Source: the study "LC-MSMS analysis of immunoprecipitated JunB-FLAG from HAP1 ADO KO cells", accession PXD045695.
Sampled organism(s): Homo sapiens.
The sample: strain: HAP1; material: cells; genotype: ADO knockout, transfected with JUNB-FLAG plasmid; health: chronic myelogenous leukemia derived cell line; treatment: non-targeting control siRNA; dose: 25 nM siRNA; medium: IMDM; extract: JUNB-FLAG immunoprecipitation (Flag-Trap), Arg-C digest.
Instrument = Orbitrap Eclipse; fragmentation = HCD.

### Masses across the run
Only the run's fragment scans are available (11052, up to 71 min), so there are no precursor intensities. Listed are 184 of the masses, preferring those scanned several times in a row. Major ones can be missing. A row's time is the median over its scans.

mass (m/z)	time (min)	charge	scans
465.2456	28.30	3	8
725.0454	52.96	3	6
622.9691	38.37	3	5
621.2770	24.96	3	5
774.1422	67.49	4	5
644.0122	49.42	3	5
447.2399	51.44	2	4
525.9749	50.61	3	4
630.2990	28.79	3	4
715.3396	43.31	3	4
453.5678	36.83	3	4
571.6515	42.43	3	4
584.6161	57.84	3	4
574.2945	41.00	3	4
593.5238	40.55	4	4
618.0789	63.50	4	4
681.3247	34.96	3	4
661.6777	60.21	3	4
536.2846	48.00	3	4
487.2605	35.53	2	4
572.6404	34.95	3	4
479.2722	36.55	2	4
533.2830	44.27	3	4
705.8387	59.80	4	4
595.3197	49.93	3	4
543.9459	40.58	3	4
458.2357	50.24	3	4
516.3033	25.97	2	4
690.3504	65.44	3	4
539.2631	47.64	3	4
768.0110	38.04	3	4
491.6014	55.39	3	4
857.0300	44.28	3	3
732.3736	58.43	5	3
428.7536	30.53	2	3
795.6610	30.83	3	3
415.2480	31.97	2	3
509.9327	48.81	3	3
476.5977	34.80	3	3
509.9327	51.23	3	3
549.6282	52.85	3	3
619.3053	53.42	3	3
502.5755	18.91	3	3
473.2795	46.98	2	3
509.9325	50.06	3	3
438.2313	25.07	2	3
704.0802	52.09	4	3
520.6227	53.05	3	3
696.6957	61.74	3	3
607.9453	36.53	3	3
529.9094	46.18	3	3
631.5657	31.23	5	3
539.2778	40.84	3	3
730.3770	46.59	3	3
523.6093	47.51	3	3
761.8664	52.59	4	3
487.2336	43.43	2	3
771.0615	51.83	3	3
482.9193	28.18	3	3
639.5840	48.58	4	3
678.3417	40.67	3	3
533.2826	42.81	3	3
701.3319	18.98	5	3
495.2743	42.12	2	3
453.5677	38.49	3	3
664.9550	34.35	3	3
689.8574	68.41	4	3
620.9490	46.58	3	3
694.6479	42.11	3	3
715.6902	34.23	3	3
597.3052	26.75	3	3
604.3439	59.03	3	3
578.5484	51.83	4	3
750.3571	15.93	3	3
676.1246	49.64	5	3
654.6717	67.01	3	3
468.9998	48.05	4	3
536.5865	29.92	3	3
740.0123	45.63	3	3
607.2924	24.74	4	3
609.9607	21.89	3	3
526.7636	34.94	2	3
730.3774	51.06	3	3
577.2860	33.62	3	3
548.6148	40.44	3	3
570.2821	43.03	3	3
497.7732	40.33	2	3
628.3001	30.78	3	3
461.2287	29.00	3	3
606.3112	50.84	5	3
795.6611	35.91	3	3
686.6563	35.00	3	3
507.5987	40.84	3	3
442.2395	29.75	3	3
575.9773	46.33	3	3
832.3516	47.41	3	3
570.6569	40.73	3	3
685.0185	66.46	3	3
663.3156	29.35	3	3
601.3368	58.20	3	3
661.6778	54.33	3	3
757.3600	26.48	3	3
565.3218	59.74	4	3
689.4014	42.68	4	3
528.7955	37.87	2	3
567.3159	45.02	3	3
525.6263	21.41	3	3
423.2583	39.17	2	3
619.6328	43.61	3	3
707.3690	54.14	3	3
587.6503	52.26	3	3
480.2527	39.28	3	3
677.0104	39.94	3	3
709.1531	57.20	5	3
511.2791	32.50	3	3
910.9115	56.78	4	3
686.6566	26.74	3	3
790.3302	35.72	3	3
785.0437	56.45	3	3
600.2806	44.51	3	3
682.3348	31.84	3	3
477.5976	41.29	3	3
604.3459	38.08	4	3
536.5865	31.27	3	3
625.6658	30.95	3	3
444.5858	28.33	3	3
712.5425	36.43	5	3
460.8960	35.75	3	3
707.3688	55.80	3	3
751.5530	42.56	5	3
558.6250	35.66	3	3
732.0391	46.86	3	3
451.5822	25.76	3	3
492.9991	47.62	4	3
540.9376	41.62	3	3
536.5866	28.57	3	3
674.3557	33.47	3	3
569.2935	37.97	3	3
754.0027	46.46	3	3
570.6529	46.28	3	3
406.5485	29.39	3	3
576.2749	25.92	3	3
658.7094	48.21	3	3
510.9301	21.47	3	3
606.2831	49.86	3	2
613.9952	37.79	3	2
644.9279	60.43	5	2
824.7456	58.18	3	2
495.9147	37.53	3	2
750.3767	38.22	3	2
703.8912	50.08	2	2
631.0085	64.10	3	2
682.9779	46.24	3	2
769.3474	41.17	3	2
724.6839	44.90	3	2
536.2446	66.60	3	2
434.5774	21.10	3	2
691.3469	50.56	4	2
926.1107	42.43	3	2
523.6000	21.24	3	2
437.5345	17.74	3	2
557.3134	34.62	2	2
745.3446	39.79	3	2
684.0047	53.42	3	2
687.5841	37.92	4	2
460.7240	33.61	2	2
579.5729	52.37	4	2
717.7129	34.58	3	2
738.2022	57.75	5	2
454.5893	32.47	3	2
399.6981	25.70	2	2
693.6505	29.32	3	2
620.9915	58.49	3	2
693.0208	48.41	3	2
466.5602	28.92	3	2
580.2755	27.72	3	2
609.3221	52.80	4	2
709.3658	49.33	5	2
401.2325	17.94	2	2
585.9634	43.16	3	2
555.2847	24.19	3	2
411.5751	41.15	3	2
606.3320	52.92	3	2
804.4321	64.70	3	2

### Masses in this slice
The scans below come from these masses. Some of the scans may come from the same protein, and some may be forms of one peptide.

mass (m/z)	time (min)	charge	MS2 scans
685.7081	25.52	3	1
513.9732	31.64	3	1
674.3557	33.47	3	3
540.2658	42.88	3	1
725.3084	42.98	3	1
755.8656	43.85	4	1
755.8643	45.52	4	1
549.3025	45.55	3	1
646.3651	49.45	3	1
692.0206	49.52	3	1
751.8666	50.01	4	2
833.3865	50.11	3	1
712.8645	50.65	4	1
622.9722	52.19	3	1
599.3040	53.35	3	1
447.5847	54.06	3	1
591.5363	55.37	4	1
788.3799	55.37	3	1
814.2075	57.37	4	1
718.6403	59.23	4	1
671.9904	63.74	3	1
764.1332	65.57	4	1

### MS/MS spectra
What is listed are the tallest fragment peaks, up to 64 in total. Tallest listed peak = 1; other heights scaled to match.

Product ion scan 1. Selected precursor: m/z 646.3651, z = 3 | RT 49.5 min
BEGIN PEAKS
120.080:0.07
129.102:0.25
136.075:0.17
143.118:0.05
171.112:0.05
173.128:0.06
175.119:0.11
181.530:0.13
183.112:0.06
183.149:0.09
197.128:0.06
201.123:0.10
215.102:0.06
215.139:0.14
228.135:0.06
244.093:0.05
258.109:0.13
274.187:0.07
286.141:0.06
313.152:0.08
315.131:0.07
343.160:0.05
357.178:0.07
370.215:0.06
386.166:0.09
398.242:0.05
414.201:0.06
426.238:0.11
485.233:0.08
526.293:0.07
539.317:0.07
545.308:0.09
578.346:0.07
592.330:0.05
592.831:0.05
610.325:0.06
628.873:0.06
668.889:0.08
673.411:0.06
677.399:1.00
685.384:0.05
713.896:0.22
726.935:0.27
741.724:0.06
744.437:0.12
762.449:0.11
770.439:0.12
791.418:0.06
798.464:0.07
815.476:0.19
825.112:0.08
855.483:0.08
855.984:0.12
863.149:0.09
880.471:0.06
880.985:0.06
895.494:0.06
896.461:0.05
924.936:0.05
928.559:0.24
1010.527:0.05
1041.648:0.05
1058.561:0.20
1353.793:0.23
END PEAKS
Candidate: GAVDAAVPTNIIAAKAAEVR
Reliability: 99%
Protein: V-type proton ATPase subunit H (ATP6V1H, Q9UI12)
Interpreted peaks: int AV-CO = 143.118, int AV = 171.112, y1 = 175.119, int VP = 197.128, int VD = 215.102, b3 = 228.135, int DAA = 258.109, y2 = 274.187, int AVD = 286.141, int PTN = 313.152, b4 = 343.160, int AVDA = 357.178, b5 = 414.201, int PTNI = 426.238, b6 = 485.233, int PTNII = 539.317, y5 = 545.308, y11^2+ = 578.346, y12^2+ = 628.873, y13-NH3^2+ = 668.889, y6 = 673.411, y13^2+ = 677.399, y14^2+ = 726.935, y7 = 744.437, y15^2+ = 762.449, y8 = 815.476, y17^2+ = 855.483, y17^2+ iso1 = 855.984, b10 = 896.461, y9 = 928.559, y10 = 1041.648, y13 = 1353.793

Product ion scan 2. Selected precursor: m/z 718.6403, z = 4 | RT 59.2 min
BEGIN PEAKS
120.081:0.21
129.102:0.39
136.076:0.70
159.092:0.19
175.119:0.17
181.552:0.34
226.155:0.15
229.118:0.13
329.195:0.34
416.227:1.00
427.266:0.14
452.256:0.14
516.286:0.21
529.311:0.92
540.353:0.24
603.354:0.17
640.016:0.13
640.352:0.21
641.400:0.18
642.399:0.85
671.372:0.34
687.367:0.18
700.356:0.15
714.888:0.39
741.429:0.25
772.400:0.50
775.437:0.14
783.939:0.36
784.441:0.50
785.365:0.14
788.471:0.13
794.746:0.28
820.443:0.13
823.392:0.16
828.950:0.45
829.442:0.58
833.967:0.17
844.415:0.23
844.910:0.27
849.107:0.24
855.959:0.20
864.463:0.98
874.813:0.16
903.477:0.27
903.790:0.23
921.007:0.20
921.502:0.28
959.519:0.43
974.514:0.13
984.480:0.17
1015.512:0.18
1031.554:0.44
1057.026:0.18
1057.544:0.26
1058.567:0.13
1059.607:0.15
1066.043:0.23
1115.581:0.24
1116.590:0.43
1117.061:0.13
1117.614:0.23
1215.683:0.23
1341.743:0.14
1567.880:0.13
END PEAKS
Candidate: AGGKILTFDQLALDSPKGC(+57.02)GTVLLSGPR
Reliability: 99%
Protein: Large ribosomal subunit protein eL18 (RPL18, Q07020)
Interpreted peaks: immonium F = 120.081, y1 = 175.119, int PK = 226.155, int LD = 229.118, y3 = 329.195, y4 = 416.227, b5 = 427.266, b9^2+ = 452.256, b10^2+ = 516.286, y5 = 529.311, b6 = 540.353, b7 = 641.400, y6 = 642.399, y13^2+ = 671.372, y14^2+ = 714.888, y15^2+ = 772.400, b8 = 788.471, y16-NH3^2+ = 820.443, y16^2+ = 828.950, y17-NH3^2+ = 855.959, y17^2+ = 864.463, y18^2+ = 921.007, y18^2+ iso1 = 921.502, b20^2+ = 1015.512, b10 = 1031.554, b21-NH3^2+ = 1057.544, b21^2+ = 1066.043, b22^2+ = 1115.581, y11 = 1116.590, b12 = 1215.683, y13 = 1341.743

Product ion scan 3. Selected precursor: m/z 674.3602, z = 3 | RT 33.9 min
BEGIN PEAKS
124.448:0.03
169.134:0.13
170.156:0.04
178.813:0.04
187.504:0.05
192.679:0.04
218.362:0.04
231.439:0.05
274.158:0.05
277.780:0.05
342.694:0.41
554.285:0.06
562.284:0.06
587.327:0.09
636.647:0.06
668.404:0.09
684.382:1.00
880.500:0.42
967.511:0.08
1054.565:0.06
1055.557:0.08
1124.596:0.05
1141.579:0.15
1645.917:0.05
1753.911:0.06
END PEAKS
Candidate: LPSKELPDSSSPVPANNIR
Reliability: 90%
Protein: Poly(A) polymerase gamma (PAPOLG, Q9BWT3)
Interpreted peaks: y6^2+ = 342.694, b11-H2O^2+ = 562.284, y5 = 587.327, b6 = 668.404, y6 = 684.382, y8 = 880.500, b9 = 967.511, y10 = 1054.565, b11 = 1141.579

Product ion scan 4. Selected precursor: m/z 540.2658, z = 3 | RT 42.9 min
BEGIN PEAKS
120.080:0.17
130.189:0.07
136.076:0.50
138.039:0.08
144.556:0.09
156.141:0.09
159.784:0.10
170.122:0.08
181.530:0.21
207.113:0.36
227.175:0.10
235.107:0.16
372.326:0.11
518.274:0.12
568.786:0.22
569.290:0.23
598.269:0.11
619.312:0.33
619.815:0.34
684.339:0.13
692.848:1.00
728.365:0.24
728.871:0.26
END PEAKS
Candidate: YAFTTVSC(+57.02)RMLNR
Reliability: 90%
Protein: Inter-alpha-trypsin inhibitor heavy chain H5 (ITIH5, Q86UX2)
Interpreted peaks: immonium F = 120.080, immonium Y = 136.076, a2 = 207.113, b2 = 235.107, y9^2+ = 568.786, y9^2+ iso1 = 569.290, y10^2+ = 619.312, y10^2+ iso1 = 619.815, y11-NH3^2+ = 684.339, y11^2+ = 692.848, y12^2+ = 728.365, y12^2+ iso1 = 728.871

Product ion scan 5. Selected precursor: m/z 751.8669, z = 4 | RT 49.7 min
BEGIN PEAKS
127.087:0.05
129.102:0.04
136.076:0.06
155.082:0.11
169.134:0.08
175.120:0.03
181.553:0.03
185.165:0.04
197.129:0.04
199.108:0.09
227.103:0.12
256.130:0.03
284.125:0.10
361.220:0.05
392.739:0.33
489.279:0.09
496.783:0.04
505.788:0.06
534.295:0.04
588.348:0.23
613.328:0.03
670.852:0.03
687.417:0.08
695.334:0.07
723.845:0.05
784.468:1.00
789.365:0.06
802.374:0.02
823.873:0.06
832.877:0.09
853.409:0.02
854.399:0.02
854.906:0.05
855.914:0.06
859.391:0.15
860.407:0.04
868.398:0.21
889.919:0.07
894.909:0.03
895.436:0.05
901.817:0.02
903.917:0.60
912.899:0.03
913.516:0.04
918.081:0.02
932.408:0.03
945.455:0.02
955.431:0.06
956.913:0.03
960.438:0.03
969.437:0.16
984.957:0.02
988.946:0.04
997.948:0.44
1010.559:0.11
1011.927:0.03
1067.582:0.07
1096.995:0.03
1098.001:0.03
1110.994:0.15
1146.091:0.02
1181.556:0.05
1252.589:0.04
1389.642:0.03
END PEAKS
Candidate: GPVPRMDGLEEAHGMSAAMGPEPVVQSVR
Reliability: 99%
Protein: Inter-alpha-trypsin inhibitor heavy chain H5 (ITIH5, Q86UX2)
Interpreted peaks: a2 = 127.087, b2 = 155.082, int PV-CO = 169.134, y1 = 175.120, int PV = 197.129, int PE-CO = 199.108, int PE = 227.103, int GPE = 284.125, y3 = 361.220, y7^2+ = 392.739, y4 = 489.279, y9-H2O^2+ = 496.783, y9^2+ = 505.788, y10^2+ = 534.295, y5 = 588.348, y13^2+ = 670.852, y6 = 687.417, b13^2+ = 695.334, b14^2+ = 723.845, y7 = 784.468, b15^2+ = 789.365, b16-H2O^2+ = 823.873, b16^2+ = 832.877, b17-H2O^2+ = 859.391, b17^2+ = 868.398, b18-H2O^2+ = 894.909, b18^2+ = 903.917, y8 = 913.516, b19-H2O^2+ = 960.438, b19^2+ = 969.437, b20-H2O^2+ = 988.946, b20^2+ = 997.948, y9 = 1010.559, y10 = 1067.582, b22^2+ = 1110.994, b11 = 1181.556, b12 = 1252.589, b13 = 1389.642

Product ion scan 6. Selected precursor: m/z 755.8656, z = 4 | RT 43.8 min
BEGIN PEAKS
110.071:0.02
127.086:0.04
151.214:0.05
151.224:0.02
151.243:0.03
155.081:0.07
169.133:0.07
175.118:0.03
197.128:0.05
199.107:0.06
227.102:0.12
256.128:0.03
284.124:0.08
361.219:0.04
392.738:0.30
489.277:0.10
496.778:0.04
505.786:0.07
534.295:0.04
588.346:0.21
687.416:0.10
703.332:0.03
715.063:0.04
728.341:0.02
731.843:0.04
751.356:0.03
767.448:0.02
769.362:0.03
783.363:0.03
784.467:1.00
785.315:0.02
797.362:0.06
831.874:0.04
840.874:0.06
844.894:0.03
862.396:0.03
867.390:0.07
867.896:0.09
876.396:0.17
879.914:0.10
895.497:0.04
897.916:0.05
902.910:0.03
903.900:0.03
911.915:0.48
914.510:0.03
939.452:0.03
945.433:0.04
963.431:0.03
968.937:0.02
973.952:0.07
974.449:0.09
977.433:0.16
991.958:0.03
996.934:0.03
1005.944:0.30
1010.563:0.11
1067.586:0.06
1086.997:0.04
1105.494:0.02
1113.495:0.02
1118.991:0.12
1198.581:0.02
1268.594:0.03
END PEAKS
Compared with scan 5, this peptide measures about 15.99 Da heavier. The peaks in common include scan 5's y5, y6, y7, y7^2+, y9, y9^2+, y10 and y10^2+. Moved by the same mass, divided by the ion's charge: that scan's b12 to 1268.594, b13^2+ to 703.332, b14^2+ to 731.843, b15^2+ to 797.362, b16^2+ to 840.874.
Candidate: GPVPRM(+15.99)DGLEEAHGMSAAMGPEPVVQSVR
Reliability: 99%
Protein: Inter-alpha-trypsin inhibitor heavy chain H5 (ITIH5, Q86UX2)
Interpreted peaks: immonium H = 110.071, a2 = 127.086, b2 = 155.081, int PV-CO = 169.133, y1 = 175.118, int PV = 197.128, int PE-CO = 199.107, int PE = 227.102, int GPE = 284.124, y3 = 361.219, y7^2+ = 392.738, y4 = 489.277, y9-H2O^2+ = 496.778, y9^2+ = 505.786, y10^2+ = 534.295, y5 = 588.346, y6 = 687.416, b13^2+ = 703.332, b14^2+ = 731.843, y7-NH3 = 767.448, b7 = 769.362, y7 = 784.467, b15^2+ = 797.362, b16-H2O^2+ = 831.874, b16^2+ = 840.874, b17-H2O^2+ = 867.390, b17-H2O^2+ iso1 = 867.896, b17^2+ = 876.396, y8-H2O = 895.497, b18-H2O^2+ = 902.910, b18^2+ = 911.915, b19^2+ = 977.433, b20-H2O^2+ = 996.934, b20^2+ = 1005.944, y9 = 1010.563, y10 = 1067.586, b22^2+ = 1118.991, b12 = 1268.594

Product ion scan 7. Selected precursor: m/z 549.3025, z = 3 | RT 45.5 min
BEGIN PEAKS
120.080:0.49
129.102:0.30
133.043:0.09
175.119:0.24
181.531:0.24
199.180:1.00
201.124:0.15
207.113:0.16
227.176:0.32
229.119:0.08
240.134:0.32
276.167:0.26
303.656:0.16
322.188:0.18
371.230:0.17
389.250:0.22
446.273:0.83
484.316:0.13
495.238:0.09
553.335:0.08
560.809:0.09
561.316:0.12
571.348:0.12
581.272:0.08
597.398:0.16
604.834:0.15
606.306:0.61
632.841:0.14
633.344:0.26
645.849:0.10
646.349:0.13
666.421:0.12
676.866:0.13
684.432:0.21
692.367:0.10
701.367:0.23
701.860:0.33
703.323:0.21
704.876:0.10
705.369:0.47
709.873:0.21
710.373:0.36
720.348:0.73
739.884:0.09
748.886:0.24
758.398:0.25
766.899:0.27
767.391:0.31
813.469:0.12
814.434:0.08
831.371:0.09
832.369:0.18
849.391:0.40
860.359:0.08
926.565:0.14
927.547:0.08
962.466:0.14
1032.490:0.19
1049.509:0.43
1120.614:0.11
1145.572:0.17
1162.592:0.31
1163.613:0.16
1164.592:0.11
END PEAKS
Candidate: LLEKLSLENC(+57.02)GLTR
Reliability: 99%
Protein: Inter-alpha-trypsin inhibitor heavy chain H5 (ITIH5, Q86UX2)
Interpreted peaks: immonium C(cam) = 133.043, y1 = 175.119, a2 = 199.180, int LS = 201.124, b2 = 227.176, y2 = 276.167, y5^2+ = 303.656, int LEK = 371.230, y3 = 389.250, y4 = 446.273, b4 = 484.316, b5 = 597.398, y5 = 606.306, y11^2+ = 645.849, y11^2+ iso1 = 646.349, b6-H2O = 666.421, b12-H2O^2+ = 676.866, b6 = 684.432, y12-H2O^2+ = 701.367, y12-NH3^2+ = 701.860, y6-NH3 = 703.323, y12^2+ = 710.373, y6 = 720.348, y13-NH3^2+ = 758.398, y13^2+ = 766.899, y7-H2O = 831.371, y7-NH3 = 832.369, y7 = 849.391, b8 = 926.565, y8 = 962.466, y9-NH3 = 1032.490, y9 = 1049.509, y10-NH3 = 1145.572, y10 = 1162.592

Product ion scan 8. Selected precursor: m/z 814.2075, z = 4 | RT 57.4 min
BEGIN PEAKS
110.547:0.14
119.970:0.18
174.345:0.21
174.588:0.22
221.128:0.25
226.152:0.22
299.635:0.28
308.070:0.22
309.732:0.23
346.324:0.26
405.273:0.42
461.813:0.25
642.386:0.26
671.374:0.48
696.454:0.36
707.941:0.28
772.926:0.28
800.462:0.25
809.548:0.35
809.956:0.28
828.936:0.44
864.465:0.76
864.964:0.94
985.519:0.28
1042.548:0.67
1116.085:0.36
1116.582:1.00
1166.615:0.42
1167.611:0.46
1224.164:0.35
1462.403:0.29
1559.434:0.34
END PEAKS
Compared with scan 2, the neutral mass is about 382.27 Da heavier. Recurring here: scan 2's y6, y11, y13^2+, y16^2+ and y17^2+. Moved by the same mass: that scan's b5 to 809.548 (b8 here).
Candidate: ILRAGGKILTFDQLALDSPKGC(+57.02)GTVLLSGPR
Reliability: 90%
Protein: Large ribosomal subunit protein eL18 (RPL18, Q07020)
Interpreted peaks: b8^2+ = 405.273, b9^2+ = 461.813, y6 = 642.386, y13^2+ = 671.374, b7 = 696.454, b8 = 809.548, p-NH3^4+ = 809.956, y16^2+ = 828.936, y17^2+ = 864.465, y17^2+ iso1 = 864.964, y20^2+ = 1042.548, y21^2+ = 1116.085, y11 = 1116.582, y22^2+ = 1166.615

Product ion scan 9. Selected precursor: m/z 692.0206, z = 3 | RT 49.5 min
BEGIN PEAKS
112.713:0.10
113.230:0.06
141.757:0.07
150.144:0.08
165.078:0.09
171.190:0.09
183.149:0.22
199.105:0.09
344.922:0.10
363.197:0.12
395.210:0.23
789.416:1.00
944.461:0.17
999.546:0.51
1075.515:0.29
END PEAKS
Candidate: KSVDAIGGESMPIPTIDTSR
Reliability: 60%
Protein: Poly(A) polymerase gamma (PAPOLG, Q9BWT3), if the peptide is right
Interpreted peaks: b2-NH3 = 199.105, y3 = 363.197, y7^2+ = 395.210, y7 = 789.416, b10 = 944.461, y9 = 999.546, b11 = 1075.515

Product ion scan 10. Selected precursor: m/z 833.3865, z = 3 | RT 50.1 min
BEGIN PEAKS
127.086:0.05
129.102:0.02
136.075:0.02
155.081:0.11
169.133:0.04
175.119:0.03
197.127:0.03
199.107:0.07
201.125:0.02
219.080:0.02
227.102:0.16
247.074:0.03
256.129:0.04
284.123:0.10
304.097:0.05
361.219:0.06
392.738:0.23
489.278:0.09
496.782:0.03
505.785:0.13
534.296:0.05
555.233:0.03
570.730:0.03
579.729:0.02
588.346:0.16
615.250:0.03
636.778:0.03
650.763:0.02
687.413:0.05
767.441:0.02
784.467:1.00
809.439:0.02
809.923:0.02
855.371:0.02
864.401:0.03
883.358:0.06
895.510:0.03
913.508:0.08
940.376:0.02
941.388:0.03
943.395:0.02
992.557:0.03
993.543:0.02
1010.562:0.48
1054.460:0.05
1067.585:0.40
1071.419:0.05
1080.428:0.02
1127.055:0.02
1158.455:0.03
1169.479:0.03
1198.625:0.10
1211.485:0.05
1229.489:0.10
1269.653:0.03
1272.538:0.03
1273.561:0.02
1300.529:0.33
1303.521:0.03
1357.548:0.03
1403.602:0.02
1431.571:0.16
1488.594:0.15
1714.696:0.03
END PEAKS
Against scan 5, this peptide measures about 506.30 Da lighter. Recurring here: that scan's y6, y7, y7^2+, y8, y9, y9^2+, y10 and y10^2+. Moved by the same mass, divided by the ion's charge: that scan's b13 to 883.358 (b8 here), b16^2+ to 579.729 (b11^2+ here), b17^2+ to 615.250 (b12^2+ here), b18^2+ to 650.763 (b13^2+ here).
Candidate: MDGLEEAHGMSAAMGPEPVVQSVR
Reliability: 99%
Protein: Inter-alpha-trypsin inhibitor heavy chain H5 (ITIH5, Q86UX2)
Interpreted peaks: int GP-CO = 127.086, int GP = 155.081, int PV-CO = 169.133, y1 = 175.119, int PV = 197.127, int PE-CO = 199.107, a2 = 219.080, int PE = 227.102, b2 = 247.074, int GPE = 284.123, b3 = 304.097, y3 = 361.219, y7^2+ = 392.738, y4 = 489.278, y9-H2O^2+ = 496.782, y9^2+ = 505.785, y10^2+ = 534.296, b11-H2O^2+ = 570.730, b11^2+ = 579.729, y5 = 588.346, b12^2+ = 615.250, b13^2+ = 650.763, y6 = 687.413, y7-NH3 = 767.441, y7 = 784.467, a8 = 855.371, b8 = 883.358, y8 = 913.508, b9 = 940.376, y9-H2O = 992.557, y9-NH3 = 993.543, y9 = 1010.562, y10 = 1067.585, b10 = 1071.419, b11 = 1158.455, y11 = 1198.625, b12-H2O = 1211.485, b12 = 1229.489, y12 = 1269.653, a13 = 1272.538, b13 = 1300.529, b14 = 1431.571, b15 = 1488.594, b17 = 1714.696

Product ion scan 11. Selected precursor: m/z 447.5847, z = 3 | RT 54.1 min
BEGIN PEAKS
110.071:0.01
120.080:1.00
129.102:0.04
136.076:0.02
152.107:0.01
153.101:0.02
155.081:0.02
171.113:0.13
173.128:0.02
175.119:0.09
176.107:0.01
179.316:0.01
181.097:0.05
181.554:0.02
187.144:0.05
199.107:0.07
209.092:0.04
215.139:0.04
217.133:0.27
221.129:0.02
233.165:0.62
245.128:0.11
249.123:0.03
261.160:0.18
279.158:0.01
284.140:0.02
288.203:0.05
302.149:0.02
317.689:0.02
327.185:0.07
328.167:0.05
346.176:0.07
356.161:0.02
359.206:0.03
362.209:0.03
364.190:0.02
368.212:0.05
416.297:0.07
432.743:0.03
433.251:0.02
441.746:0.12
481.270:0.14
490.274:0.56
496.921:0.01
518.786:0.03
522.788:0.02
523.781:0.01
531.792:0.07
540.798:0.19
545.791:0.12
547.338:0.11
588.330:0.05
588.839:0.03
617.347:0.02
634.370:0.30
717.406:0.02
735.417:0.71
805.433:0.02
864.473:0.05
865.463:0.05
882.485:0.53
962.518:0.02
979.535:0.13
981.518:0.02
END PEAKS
Candidate: FLTPFTSMKLR
Reliability: 99%
Protein: Inter-alpha-trypsin inhibitor heavy chain H5 (ITIH5, Q86UX2)
Interpreted peaks: immonium F = 120.080, int TP-CO = 171.113, y1 = 175.119, int TP-H2O = 181.097, int LT-CO = 187.144, int TP = 199.107, int LT = 215.139, int PF-CO = 217.133, int FT-CO = 221.129, a2 = 233.165, int PF = 245.128, int FT = 249.123, b2 = 261.160, y2 = 288.203, y5^2+ = 317.689, y8^3+ = 327.185, int TPF-H2O = 328.167, int TPF = 346.176, y6-H2O^2+ = 359.206, b3 = 362.209, y6^2+ = 368.212, y3 = 416.297, y7-H2O^2+ = 432.743, y7^2+ = 441.746, y8-H2O^2+ = 481.270, y8^2+ = 490.274, y9-H2O^2+ = 531.792, y9^2+ = 540.798, y4 = 547.338, y10-H2O^2+ = 588.330, y5-NH3 = 617.347, y5 = 634.370, y6-H2O = 717.406, y6 = 735.417, y7-H2O = 864.473, y7-NH3 = 865.463, y7 = 882.485, y8-NH3 = 962.518, y8 = 979.535

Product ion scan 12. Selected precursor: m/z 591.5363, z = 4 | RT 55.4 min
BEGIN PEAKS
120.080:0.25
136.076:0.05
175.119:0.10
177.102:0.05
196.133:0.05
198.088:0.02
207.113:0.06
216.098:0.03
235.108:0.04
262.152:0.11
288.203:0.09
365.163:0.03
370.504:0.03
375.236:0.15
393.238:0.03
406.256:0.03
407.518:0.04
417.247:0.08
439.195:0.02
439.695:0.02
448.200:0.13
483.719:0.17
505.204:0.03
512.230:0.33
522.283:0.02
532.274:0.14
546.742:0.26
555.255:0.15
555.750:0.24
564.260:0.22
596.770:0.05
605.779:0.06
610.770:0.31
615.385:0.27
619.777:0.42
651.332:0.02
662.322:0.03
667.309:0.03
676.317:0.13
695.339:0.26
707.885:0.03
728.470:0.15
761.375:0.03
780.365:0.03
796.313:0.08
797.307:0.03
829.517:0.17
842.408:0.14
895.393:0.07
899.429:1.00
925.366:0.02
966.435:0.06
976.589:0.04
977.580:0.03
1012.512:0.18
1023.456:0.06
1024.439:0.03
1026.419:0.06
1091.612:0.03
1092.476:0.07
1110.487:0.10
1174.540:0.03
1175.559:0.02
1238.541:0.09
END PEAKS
Candidate: RVHEEEDAGSQLIGFYDEIR
Reliability: 99%
Protein: Inter-alpha-trypsin inhibitor heavy chain H5 (ITIH5, Q86UX2)
Interpreted peaks: b2-NH3^2+ = 120.080, immonium Y = 136.076, y1 = 175.119, int SQ-H2O = 198.088, int SQ = 216.098, y2 = 288.203, b3 = 393.238, y3 = 417.247, b7-H2O^2+ = 439.195, b7-H2O^2+ iso1 = 439.695, b7^2+ = 448.200, b8^2+ = 483.719, b9^2+ = 512.230, b4 = 522.283, y4 = 532.274, b10-H2O^2+ = 546.742, b10^2+ = 555.750, b11-H2O^2+ = 610.770, b11^2+ = 619.777, b12-H2O^2+ = 667.309, b12^2+ = 676.317, y5 = 695.339, b14^2+ = 761.375, b6 = 780.365, y6 = 842.408, b7 = 895.393, y7 = 899.429, b8 = 966.435, y8 = 1012.512, b9 = 1023.456, b10-H2O = 1092.476, b10 = 1110.487, b11 = 1238.541

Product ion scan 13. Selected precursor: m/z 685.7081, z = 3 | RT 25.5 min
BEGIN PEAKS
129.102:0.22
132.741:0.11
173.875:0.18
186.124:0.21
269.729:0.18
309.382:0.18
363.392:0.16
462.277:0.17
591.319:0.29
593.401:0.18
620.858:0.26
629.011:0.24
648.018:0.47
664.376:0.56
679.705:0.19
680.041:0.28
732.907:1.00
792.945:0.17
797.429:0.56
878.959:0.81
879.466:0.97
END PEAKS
Candidate: LGKYEHSISVRPQQLSGR
Reliability: 90%
Protein: Inter-alpha-trypsin inhibitor heavy chain H5 (ITIH5, Q86UX2)
Interpreted peaks: int GK = 186.124, b4 = 462.277, b5 = 591.319, y11^2+ = 620.858, y16^3+ = 629.011, y17^3+ = 648.018, y12^2+ = 664.376, p-H2O^3+ = 679.705, p-NH3^3+ = 680.041, y13^2+ = 732.907, y14^2+ = 797.429, y15^2+ = 878.959, y15^2+ iso1 = 879.466

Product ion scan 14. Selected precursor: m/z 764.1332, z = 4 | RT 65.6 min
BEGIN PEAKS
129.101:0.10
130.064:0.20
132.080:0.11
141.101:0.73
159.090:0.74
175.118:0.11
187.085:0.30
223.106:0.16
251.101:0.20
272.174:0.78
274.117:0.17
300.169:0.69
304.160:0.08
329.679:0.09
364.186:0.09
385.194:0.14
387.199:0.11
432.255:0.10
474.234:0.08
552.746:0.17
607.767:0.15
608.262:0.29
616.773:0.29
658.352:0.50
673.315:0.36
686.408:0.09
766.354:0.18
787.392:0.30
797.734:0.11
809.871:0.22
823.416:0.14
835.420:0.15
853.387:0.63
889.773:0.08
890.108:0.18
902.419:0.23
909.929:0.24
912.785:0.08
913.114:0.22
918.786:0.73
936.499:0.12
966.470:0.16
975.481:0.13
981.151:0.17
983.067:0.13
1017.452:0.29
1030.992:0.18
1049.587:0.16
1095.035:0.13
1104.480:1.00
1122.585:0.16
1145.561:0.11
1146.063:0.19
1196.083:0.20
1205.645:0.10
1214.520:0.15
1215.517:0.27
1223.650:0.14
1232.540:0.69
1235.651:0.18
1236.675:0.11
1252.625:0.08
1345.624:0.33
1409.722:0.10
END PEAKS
Candidate: LWSYLTTKELLSSWLQSDDEPEKER
Reliability: 99%
Protein: Inter-alpha-trypsin inhibitor heavy chain H5 (ITIH5, Q86UX2)
Interpreted peaks: immonium W = 159.090, y1 = 175.118, int SY-CO = 223.106, int SY = 251.101, a2 = 272.174, int WS = 274.117, b2 = 300.169, y2 = 304.160, y5^2+ = 329.679, int SYL = 364.186, y6-H2O^2+ = 385.194, b3 = 387.199, y3 = 432.255, int LSSW = 474.234, y9^2+ = 552.746, y10-H2O^2+ = 607.767, y10-NH3^2+ = 608.262, y10^2+ = 616.773, y5 = 658.352, y11^2+ = 673.315, y12^2+ = 766.354, y6 = 787.392, y20^3+ = 797.734, y13^2+ = 809.871, y21^3+ = 835.420, y14^2+ = 853.387, y22^3+ = 889.773, y22^3+ iso1 = 890.108, y7 = 902.419, y15^2+ = 909.929, y23^3+ = 918.786, y16^2+ = 966.470, y8 = 1017.452, y17^2+ = 1030.992, y18^2+ = 1095.035, y9 = 1104.480, b9 = 1122.585, y19^2+ = 1145.561, y19^2+ iso1 = 1146.063, y20^2+ = 1196.083, y10-H2O = 1214.520, y10-NH3 = 1215.517, y10 = 1232.540, b10 = 1235.651, y21^2+ = 1252.625, y11 = 1345.624

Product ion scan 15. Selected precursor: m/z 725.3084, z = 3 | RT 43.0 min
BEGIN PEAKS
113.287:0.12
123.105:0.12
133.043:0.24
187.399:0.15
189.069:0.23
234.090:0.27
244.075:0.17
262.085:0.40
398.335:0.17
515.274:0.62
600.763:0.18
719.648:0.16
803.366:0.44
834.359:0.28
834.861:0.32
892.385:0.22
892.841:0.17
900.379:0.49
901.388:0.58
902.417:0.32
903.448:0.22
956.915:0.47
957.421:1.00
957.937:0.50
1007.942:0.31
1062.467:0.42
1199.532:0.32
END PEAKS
Candidate: C(+57.02)TLDQNGWHC(+57.02)VC(+57.02)QPGWR
Reliability: 90%
Protein: Teneurin-3 (TENM3, Q9P273)
Interpreted peaks: a1 = 133.043, a2 = 234.090, b2-H2O = 244.075, b2 = 262.085, y4 = 515.274, y6 = 803.366, y13-NH3^2+ = 834.359, y13-NH3^2+ iso1 = 834.861, y14^2+ = 900.379, y7 = 902.417, y15^2+ = 956.915, y15^2+ iso1 = 957.421, y8 = 1062.467, y9 = 1199.532

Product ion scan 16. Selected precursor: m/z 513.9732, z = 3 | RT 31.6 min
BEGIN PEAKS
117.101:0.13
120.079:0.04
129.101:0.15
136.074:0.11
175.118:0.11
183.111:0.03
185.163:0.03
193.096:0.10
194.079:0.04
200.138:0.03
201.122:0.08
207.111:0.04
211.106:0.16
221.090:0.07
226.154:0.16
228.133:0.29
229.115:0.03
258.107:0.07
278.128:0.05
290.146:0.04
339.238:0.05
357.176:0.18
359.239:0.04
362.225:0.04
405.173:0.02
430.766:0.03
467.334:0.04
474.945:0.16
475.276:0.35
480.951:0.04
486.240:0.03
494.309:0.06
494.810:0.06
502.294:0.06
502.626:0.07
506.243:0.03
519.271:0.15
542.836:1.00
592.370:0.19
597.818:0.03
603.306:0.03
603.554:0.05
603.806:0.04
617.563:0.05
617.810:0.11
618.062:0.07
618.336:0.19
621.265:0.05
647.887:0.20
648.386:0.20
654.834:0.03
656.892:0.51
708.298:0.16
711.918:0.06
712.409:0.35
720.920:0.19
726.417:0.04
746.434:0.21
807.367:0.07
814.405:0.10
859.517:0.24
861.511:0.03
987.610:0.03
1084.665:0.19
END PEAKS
Candidate: VQEVPKLKVC(+57.02)ALR
Reliability: 99%
Protein: Large ribosomal subunit protein eL18 (RPL18, Q07020)
Interpreted peaks: y1 = 175.118, a2 = 200.138, b2-NH3 = 211.106, int PK = 226.154, b2 = 228.133, int QE = 258.107, int PKL = 339.238, b3 = 357.176, y3 = 359.239, int PKLK = 467.334, y12^3+ = 480.951, y8^2+ = 494.309, y8^2+ iso1 = 494.810, y4 = 519.271, y9^2+ = 542.836, y10^2+ = 592.370, y5 = 618.336, y11-H2O^2+ = 647.887, y11-H2O^2+ iso1 = 648.386, y11^2+ = 656.892, y12-H2O^2+ = 711.918, y12-NH3^2+ = 712.409, y12^2+ = 720.920, y6 = 746.434, y7 = 859.517, y8 = 987.610, y9 = 1084.665

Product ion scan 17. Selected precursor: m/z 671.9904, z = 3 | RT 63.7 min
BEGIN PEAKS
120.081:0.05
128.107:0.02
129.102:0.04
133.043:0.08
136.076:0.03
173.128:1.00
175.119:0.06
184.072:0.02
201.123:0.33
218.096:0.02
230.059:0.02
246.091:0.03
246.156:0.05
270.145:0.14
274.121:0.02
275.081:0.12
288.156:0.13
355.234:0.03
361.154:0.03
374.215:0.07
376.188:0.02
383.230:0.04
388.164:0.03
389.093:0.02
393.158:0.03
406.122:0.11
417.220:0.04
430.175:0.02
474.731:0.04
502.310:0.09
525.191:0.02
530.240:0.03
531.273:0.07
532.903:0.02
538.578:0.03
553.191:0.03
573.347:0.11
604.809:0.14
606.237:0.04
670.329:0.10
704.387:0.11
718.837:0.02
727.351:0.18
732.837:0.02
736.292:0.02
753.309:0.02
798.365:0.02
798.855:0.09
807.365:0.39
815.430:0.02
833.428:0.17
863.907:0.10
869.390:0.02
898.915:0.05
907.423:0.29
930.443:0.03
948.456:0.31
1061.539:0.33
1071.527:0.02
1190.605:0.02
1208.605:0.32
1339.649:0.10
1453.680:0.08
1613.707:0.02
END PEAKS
Candidate: SLSLC(+57.02)NMFLDEMAKQAR
Reliability: 99%
Protein: Nck-associated protein 1 (NCKAP1, Q9Y2A7)
Interpreted peaks: immonium F = 120.081, immonium C(cam) = 133.043, a2 = 173.128, y1 = 175.119, b2 = 201.123, int NM-CO = 218.096, int NM = 246.091, y2 = 246.156, b3-H2O = 270.145, int LC(+57.02) = 274.121, int C(+57.02)N = 275.081, b3 = 288.156, int SLC(+57.02) = 361.154, y3 = 374.215, int FLD = 376.188, b4-H2O = 383.230, int LC(+57.02)N = 388.164, int NMF = 393.158, int C(+57.02)NM = 406.122, y7^2+ = 417.220, y8^2+ = 474.731, y4 = 502.310, y9^2+ = 531.273, int C(+57.02)NMF = 553.191, y5 = 573.347, y10^2+ = 604.809, y11^2+ = 670.329, y6 = 704.387, y12-NH3^2+ = 718.837, y12^2+ = 727.351, y13-H2O^2+ = 798.365, y13-NH3^2+ = 798.855, y13^2+ = 807.365, y7 = 833.428, y14^2+ = 863.907, y15-NH3^2+ = 898.915, y15^2+ = 907.423, y8-H2O = 930.443, y8 = 948.456, y9 = 1061.539, y10-H2O = 1190.605, y10 = 1208.605, y11 = 1339.649, y12 = 1453.680

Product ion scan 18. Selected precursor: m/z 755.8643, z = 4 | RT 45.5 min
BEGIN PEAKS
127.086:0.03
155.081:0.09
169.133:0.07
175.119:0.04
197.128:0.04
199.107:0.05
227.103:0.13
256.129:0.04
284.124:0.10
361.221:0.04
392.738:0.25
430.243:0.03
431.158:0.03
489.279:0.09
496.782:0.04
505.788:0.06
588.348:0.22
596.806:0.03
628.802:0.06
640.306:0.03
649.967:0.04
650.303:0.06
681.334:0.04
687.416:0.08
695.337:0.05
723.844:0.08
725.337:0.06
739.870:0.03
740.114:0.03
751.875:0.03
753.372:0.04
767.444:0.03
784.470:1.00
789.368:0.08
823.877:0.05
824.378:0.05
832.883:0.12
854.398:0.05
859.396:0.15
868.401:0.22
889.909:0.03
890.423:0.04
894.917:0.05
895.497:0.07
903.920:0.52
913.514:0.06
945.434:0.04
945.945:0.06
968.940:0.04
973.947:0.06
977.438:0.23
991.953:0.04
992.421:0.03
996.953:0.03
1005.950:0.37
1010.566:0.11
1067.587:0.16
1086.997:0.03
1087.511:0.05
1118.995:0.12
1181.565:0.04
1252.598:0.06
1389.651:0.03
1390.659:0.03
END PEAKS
The same precursor as scan 6, but 2 min later. A modification may sit on another residue here, which would move the fragments between the two sites. Recurring here: that scan's y4, y5, y6, y7, y7^2+, y9, y9^2+ and y10.
Candidate: GPVPRMDGLEEAHGMSAAM(+15.99)GPEPVVQSVR
Reliability: 99%
Protein: Inter-alpha-trypsin inhibitor heavy chain H5 (ITIH5, Q86UX2)
Interpreted peaks: a2 = 127.086, b2 = 155.081, int PV-CO = 169.133, y1 = 175.119, int PV = 197.128, int PE-CO = 199.107, int PE = 227.103, int GPE = 284.124, y3 = 361.221, y7^2+ = 392.738, int M(+15.99)GPE = 431.158, y4 = 489.279, y9-H2O^2+ = 496.782, y9^2+ = 505.788, y5 = 588.348, y6 = 687.416, b13^2+ = 695.337, b14^2+ = 723.844, p-CH4SO^4+ = 739.870, p-CH4SO^4+ iso1 = 740.114, b7 = 753.372, y7-NH3 = 767.444, y7 = 784.470, b15^2+ = 789.368, b16-H2O^2+ = 823.877, b16-H2O^2+ iso1 = 824.378, b16^2+ = 832.883, b17-H2O^2+ = 859.396, b17^2+ = 868.401, b18-H2O^2+ = 894.917, y8-H2O = 895.497, b18^2+ = 903.920, y8 = 913.514, b19^2+ = 977.438, b20^2+ = 1005.950, y9 = 1010.566, y10 = 1067.587, b22^2+ = 1118.995, b11 = 1181.565, b12 = 1252.598, b13 = 1389.651, b13 iso1 = 1390.659

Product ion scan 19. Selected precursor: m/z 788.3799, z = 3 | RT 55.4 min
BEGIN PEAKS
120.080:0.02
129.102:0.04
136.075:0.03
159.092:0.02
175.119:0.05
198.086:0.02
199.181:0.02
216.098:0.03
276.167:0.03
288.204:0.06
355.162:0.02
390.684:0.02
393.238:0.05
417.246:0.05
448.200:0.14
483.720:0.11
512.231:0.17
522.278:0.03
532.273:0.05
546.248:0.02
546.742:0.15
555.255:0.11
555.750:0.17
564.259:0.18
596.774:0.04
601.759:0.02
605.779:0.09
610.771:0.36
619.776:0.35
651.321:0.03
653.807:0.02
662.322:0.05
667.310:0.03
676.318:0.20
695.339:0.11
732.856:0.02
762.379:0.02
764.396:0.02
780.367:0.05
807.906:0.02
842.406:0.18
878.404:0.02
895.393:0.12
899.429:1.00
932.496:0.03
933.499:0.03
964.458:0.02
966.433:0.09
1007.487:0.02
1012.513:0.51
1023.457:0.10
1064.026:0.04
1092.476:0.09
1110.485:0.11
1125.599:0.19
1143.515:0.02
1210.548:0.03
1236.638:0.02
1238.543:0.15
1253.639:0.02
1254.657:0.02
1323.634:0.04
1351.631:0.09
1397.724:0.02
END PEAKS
The same neutral mass as scan 12, at another charge and at about the same time. The peaks in common include scan 12's y1, y2, y3, y4, y5, y6, y7 and y8.
Candidate: RVHEEEDAGSQLIGFYDEIR
Reliability: 99%
Protein: Inter-alpha-trypsin inhibitor heavy chain H5 (ITIH5, Q86UX2)
Interpreted peaks: b2-NH3^2+ = 120.080, immonium Y = 136.075, y1 = 175.119, int SQ-H2O = 198.086, int SQ = 216.098, y2 = 288.204, b6^2+ = 390.684, b3 = 393.238, y3 = 417.246, b7^2+ = 448.200, b8^2+ = 483.720, b9^2+ = 512.231, b4 = 522.278, y4 = 532.273, b10-H2O^2+ = 546.742, b10^2+ = 555.750, b11-H2O^2+ = 610.771, b11^2+ = 619.776, b5 = 651.321, b12-H2O^2+ = 667.310, b12^2+ = 676.318, y5 = 695.339, b13^2+ = 732.856, b6 = 780.367, y6 = 842.406, b7 = 895.393, y7 = 899.429, b8 = 966.433, y8 = 1012.513, b9 = 1023.457, b10-H2O = 1092.476, b10 = 1110.485, y9 = 1125.599, a11 = 1210.548, y10-NH3 = 1236.638, b11 = 1238.543, a12 = 1323.634, b12 = 1351.631, y12 = 1397.724

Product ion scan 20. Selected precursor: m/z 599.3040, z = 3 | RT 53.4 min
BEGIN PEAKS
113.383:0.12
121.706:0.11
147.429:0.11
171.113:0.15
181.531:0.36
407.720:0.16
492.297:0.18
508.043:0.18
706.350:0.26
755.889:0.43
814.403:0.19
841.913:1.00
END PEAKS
Candidate: LGDVQYRLDEDGFLR
Reliability: 90%
Protein: Teneurin-3 (TENM3, Q9P273)
Interpreted peaks: b2 = 171.113, y4 = 492.297, y11^2+ = 706.350, y12^2+ = 755.889, y14^2+ = 841.913

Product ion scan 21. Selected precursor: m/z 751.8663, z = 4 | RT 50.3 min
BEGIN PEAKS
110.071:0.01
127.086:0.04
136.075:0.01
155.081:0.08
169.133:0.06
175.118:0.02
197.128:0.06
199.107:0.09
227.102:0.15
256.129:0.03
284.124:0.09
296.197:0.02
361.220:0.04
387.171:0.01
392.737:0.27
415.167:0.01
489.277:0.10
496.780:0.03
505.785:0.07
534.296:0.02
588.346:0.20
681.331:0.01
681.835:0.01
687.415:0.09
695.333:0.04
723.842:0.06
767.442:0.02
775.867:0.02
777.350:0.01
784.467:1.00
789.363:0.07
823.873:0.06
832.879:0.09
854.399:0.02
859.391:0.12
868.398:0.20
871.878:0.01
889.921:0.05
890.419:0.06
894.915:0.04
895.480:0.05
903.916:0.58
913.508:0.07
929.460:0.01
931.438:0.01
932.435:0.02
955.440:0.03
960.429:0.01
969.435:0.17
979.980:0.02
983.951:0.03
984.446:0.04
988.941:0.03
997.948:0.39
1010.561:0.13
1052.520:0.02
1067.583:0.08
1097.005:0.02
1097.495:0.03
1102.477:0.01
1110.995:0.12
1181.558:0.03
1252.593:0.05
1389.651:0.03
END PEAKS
The same precursor as scan 5. Shared peaks include that scan's y6, y7, y7^2+, y8, y9, y9^2+, y10 and y10^2+.
Candidate: GPVPRMDGLEEAHGMSAAMGPEPVVQSVR
Reliability: 99%
Protein: Inter-alpha-trypsin inhibitor heavy chain H5 (ITIH5, Q86UX2)
Interpreted peaks: immonium H = 110.071, a2 = 127.086, b2 = 155.081, int PV-CO = 169.133, y1 = 175.118, int PV = 197.128, int PE-CO = 199.107, int PE = 227.102, int GPE = 284.124, int PVV = 296.197, y3 = 361.220, y7^2+ = 392.737, int MGPE = 415.167, y4 = 489.277, y9-H2O^2+ = 496.780, y9^2+ = 505.785, y10^2+ = 534.296, y5 = 588.346, y6 = 687.415, b13^2+ = 695.333, b14^2+ = 723.842, y7-NH3 = 767.442, y7 = 784.467, b15^2+ = 789.363, b16-H2O^2+ = 823.873, b16^2+ = 832.879, b17-H2O^2+ = 859.391, b17^2+ = 868.398, b18-H2O^2+ = 894.915, b18^2+ = 903.916, y8 = 913.508, b19-H2O^2+ = 960.429, b19^2+ = 969.435, b20-H2O^2+ = 988.941, b20^2+ = 997.948, y9 = 1010.561, b10 = 1052.520, y10 = 1067.583, b22-NH3^2+ = 1102.477, b22^2+ = 1110.995, b11 = 1181.558, b12 = 1252.593, b13 = 1389.651

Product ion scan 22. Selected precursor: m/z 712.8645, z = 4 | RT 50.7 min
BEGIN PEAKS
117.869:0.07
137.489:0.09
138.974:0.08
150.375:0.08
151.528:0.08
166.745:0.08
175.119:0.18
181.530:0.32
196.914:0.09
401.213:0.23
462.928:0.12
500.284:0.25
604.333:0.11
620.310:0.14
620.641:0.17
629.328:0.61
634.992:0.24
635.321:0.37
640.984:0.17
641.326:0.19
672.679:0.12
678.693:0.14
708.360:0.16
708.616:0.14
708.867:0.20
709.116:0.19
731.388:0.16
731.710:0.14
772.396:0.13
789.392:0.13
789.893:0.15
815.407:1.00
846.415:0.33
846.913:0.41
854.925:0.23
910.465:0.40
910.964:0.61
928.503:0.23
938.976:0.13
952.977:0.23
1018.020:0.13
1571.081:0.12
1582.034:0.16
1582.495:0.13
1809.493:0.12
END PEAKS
Candidate: (+42.01)-SQERPTFYRQELNKTIWEVPER
Reliability: 90%
Protein: Mitogen-activated protein kinase 14 (MAPK14, Q16539)
Interpreted peaks: y1 = 175.119, y3 = 401.213, y4 = 500.284, y5 = 629.328, b16^3+ = 678.693, p-H2O^4+ = 708.360, p-NH3^4+ = 708.616, p-NH3^4+ iso1 = 708.867, p-NH3^4+ iso2 = 709.116, b12^2+ = 789.392, b12^2+ iso1 = 789.893, y6 = 815.407, b13^2+ = 846.415, b13^2+ iso1 = 846.913, b14^2+ = 910.465, b14^2+ iso1 = 910.964, y7 = 928.503

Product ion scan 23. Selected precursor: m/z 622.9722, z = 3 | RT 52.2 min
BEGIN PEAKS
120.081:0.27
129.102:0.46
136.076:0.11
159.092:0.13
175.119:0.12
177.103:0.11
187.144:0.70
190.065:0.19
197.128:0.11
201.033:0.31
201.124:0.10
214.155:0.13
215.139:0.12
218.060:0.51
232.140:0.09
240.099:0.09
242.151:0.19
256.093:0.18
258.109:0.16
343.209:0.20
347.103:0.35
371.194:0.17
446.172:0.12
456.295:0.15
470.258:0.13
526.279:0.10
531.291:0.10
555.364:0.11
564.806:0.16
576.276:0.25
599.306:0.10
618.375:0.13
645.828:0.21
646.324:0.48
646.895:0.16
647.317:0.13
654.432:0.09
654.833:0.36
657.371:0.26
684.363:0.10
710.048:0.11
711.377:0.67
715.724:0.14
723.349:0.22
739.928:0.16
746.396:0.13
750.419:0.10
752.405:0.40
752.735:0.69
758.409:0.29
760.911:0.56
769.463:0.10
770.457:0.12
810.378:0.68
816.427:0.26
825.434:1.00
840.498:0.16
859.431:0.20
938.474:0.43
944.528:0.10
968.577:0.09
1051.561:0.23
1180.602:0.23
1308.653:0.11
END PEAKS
Candidate: GC(+57.02)EVIQEIKSFSQEGR
Reliability: 99%
Protein: RNA-binding protein RO60 (RO60, P10155)
Interpreted peaks: immonium F = 120.081, y1 = 175.119, a2 = 190.065, b2 = 218.060, y2 = 232.140, int QE-H2O = 240.099, int QE = 258.109, b3 = 347.103, int IQE = 371.194, b4 = 446.172, y9^2+ = 526.279, y5 = 576.276, y11-H2O^2+ = 645.828, b11^2+ = 646.324, y11^2+ = 654.833, y12^2+ = 711.377, y6 = 723.349, y13^2+ = 760.911, y7 = 810.378, y14-H2O^2+ = 816.427, y14^2+ = 825.434, y8 = 938.474, y9 = 1051.561, y10 = 1180.602, y11 = 1308.653
Another precursor seems to contribute: QLSPEKSEIWGPGLKADVVLPAR (4+, m/z 623.35): b2 = 242.151, y3 = 343.209, y4 = 456.295, y5 = 555.364, y6 = 654.432, y7 = 769.463, y8 = 840.498

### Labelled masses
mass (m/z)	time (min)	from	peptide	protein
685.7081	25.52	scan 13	LGKYEHSISVRPQQLSGR	ITIH5
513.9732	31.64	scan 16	VQEVPKLKVC(+57.02)ALR	RPL18
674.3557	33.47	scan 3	LPSKELPDSSSPVPANNIR	PAPOLG
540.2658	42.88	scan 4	YAFTTVSC(+57.02)RMLNR	ITIH5
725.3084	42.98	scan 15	C(+57.02)TLDQNGWHC(+57.02)VC(+57.02)QPGWR	TENM3
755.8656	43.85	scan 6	GPVPRM(+15.99)DGLEEAHGMSAAMGPEPVVQSVR	ITIH5
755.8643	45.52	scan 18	GPVPRMDGLEEAHGMSAAM(+15.99)GPEPVVQSVR	ITIH5
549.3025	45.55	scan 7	LLEKLSLENC(+57.02)GLTR	ITIH5
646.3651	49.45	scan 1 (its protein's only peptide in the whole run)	GAVDAAVPTNIIAAKAAEVR	ATP6V1H (rests on one peptide)
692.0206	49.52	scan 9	KSVDAIGGESMPIPTIDTSR (uncertain)	PAPOLG, if the peptide is right
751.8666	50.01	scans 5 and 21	GPVPRMDGLEEAHGMSAAMGPEPVVQSVR	ITIH5
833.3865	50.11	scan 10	MDGLEEAHGMSAAMGPEPVVQSVR	ITIH5
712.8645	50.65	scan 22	(+42.01)-SQERPTFYRQELNKTIWEVPER	MAPK14
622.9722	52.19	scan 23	GC(+57.02)EVIQEIKSFSQEGR	RO60
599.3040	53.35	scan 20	LGDVQYRLDEDGFLR	TENM3
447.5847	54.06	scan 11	FLTPFTSMKLR	ITIH5
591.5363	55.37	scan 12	RVHEEEDAGSQLIGFYDEIR	ITIH5
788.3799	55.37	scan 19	RVHEEEDAGSQLIGFYDEIR	ITIH5
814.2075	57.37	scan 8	ILRAGGKILTFDQLALDSPKGC(+57.02)GTVLLSGPR	RPL18
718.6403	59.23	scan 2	AGGKILTFDQLALDSPKGC(+57.02)GTVLLSGPR	RPL18
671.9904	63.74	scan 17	SLSLC(+57.02)NMFLDEMAKQAR	NCKAP1
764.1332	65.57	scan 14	LWSYLTTKELLSSWLQSDDEPEKER	ITIH5

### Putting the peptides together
- Scans 2, 8 and 16: 3 peptides of Large ribosomal subunit protein eL18 (RPL18, Q07020). These scans cover residues 92-104 and 113-143 of its 188 residues.
- Scans 4, 5, 6, 7, 10, 11, 12, 13, 14, 18, 19 and 21: 8 peptides of Inter-alpha-trypsin inhibitor heavy chain H5 (ITIH5, Q86UX2). These scans cover residues 64-76, 167-184, 446-479, 576-600 and 614-653 of its 942 residues.
- Scans 15 and 20: 2 peptides of Teneurin-3 (TENM3, Q9P273). These scans cover residues 753-769 and 2184-2198 of its 2699 residues.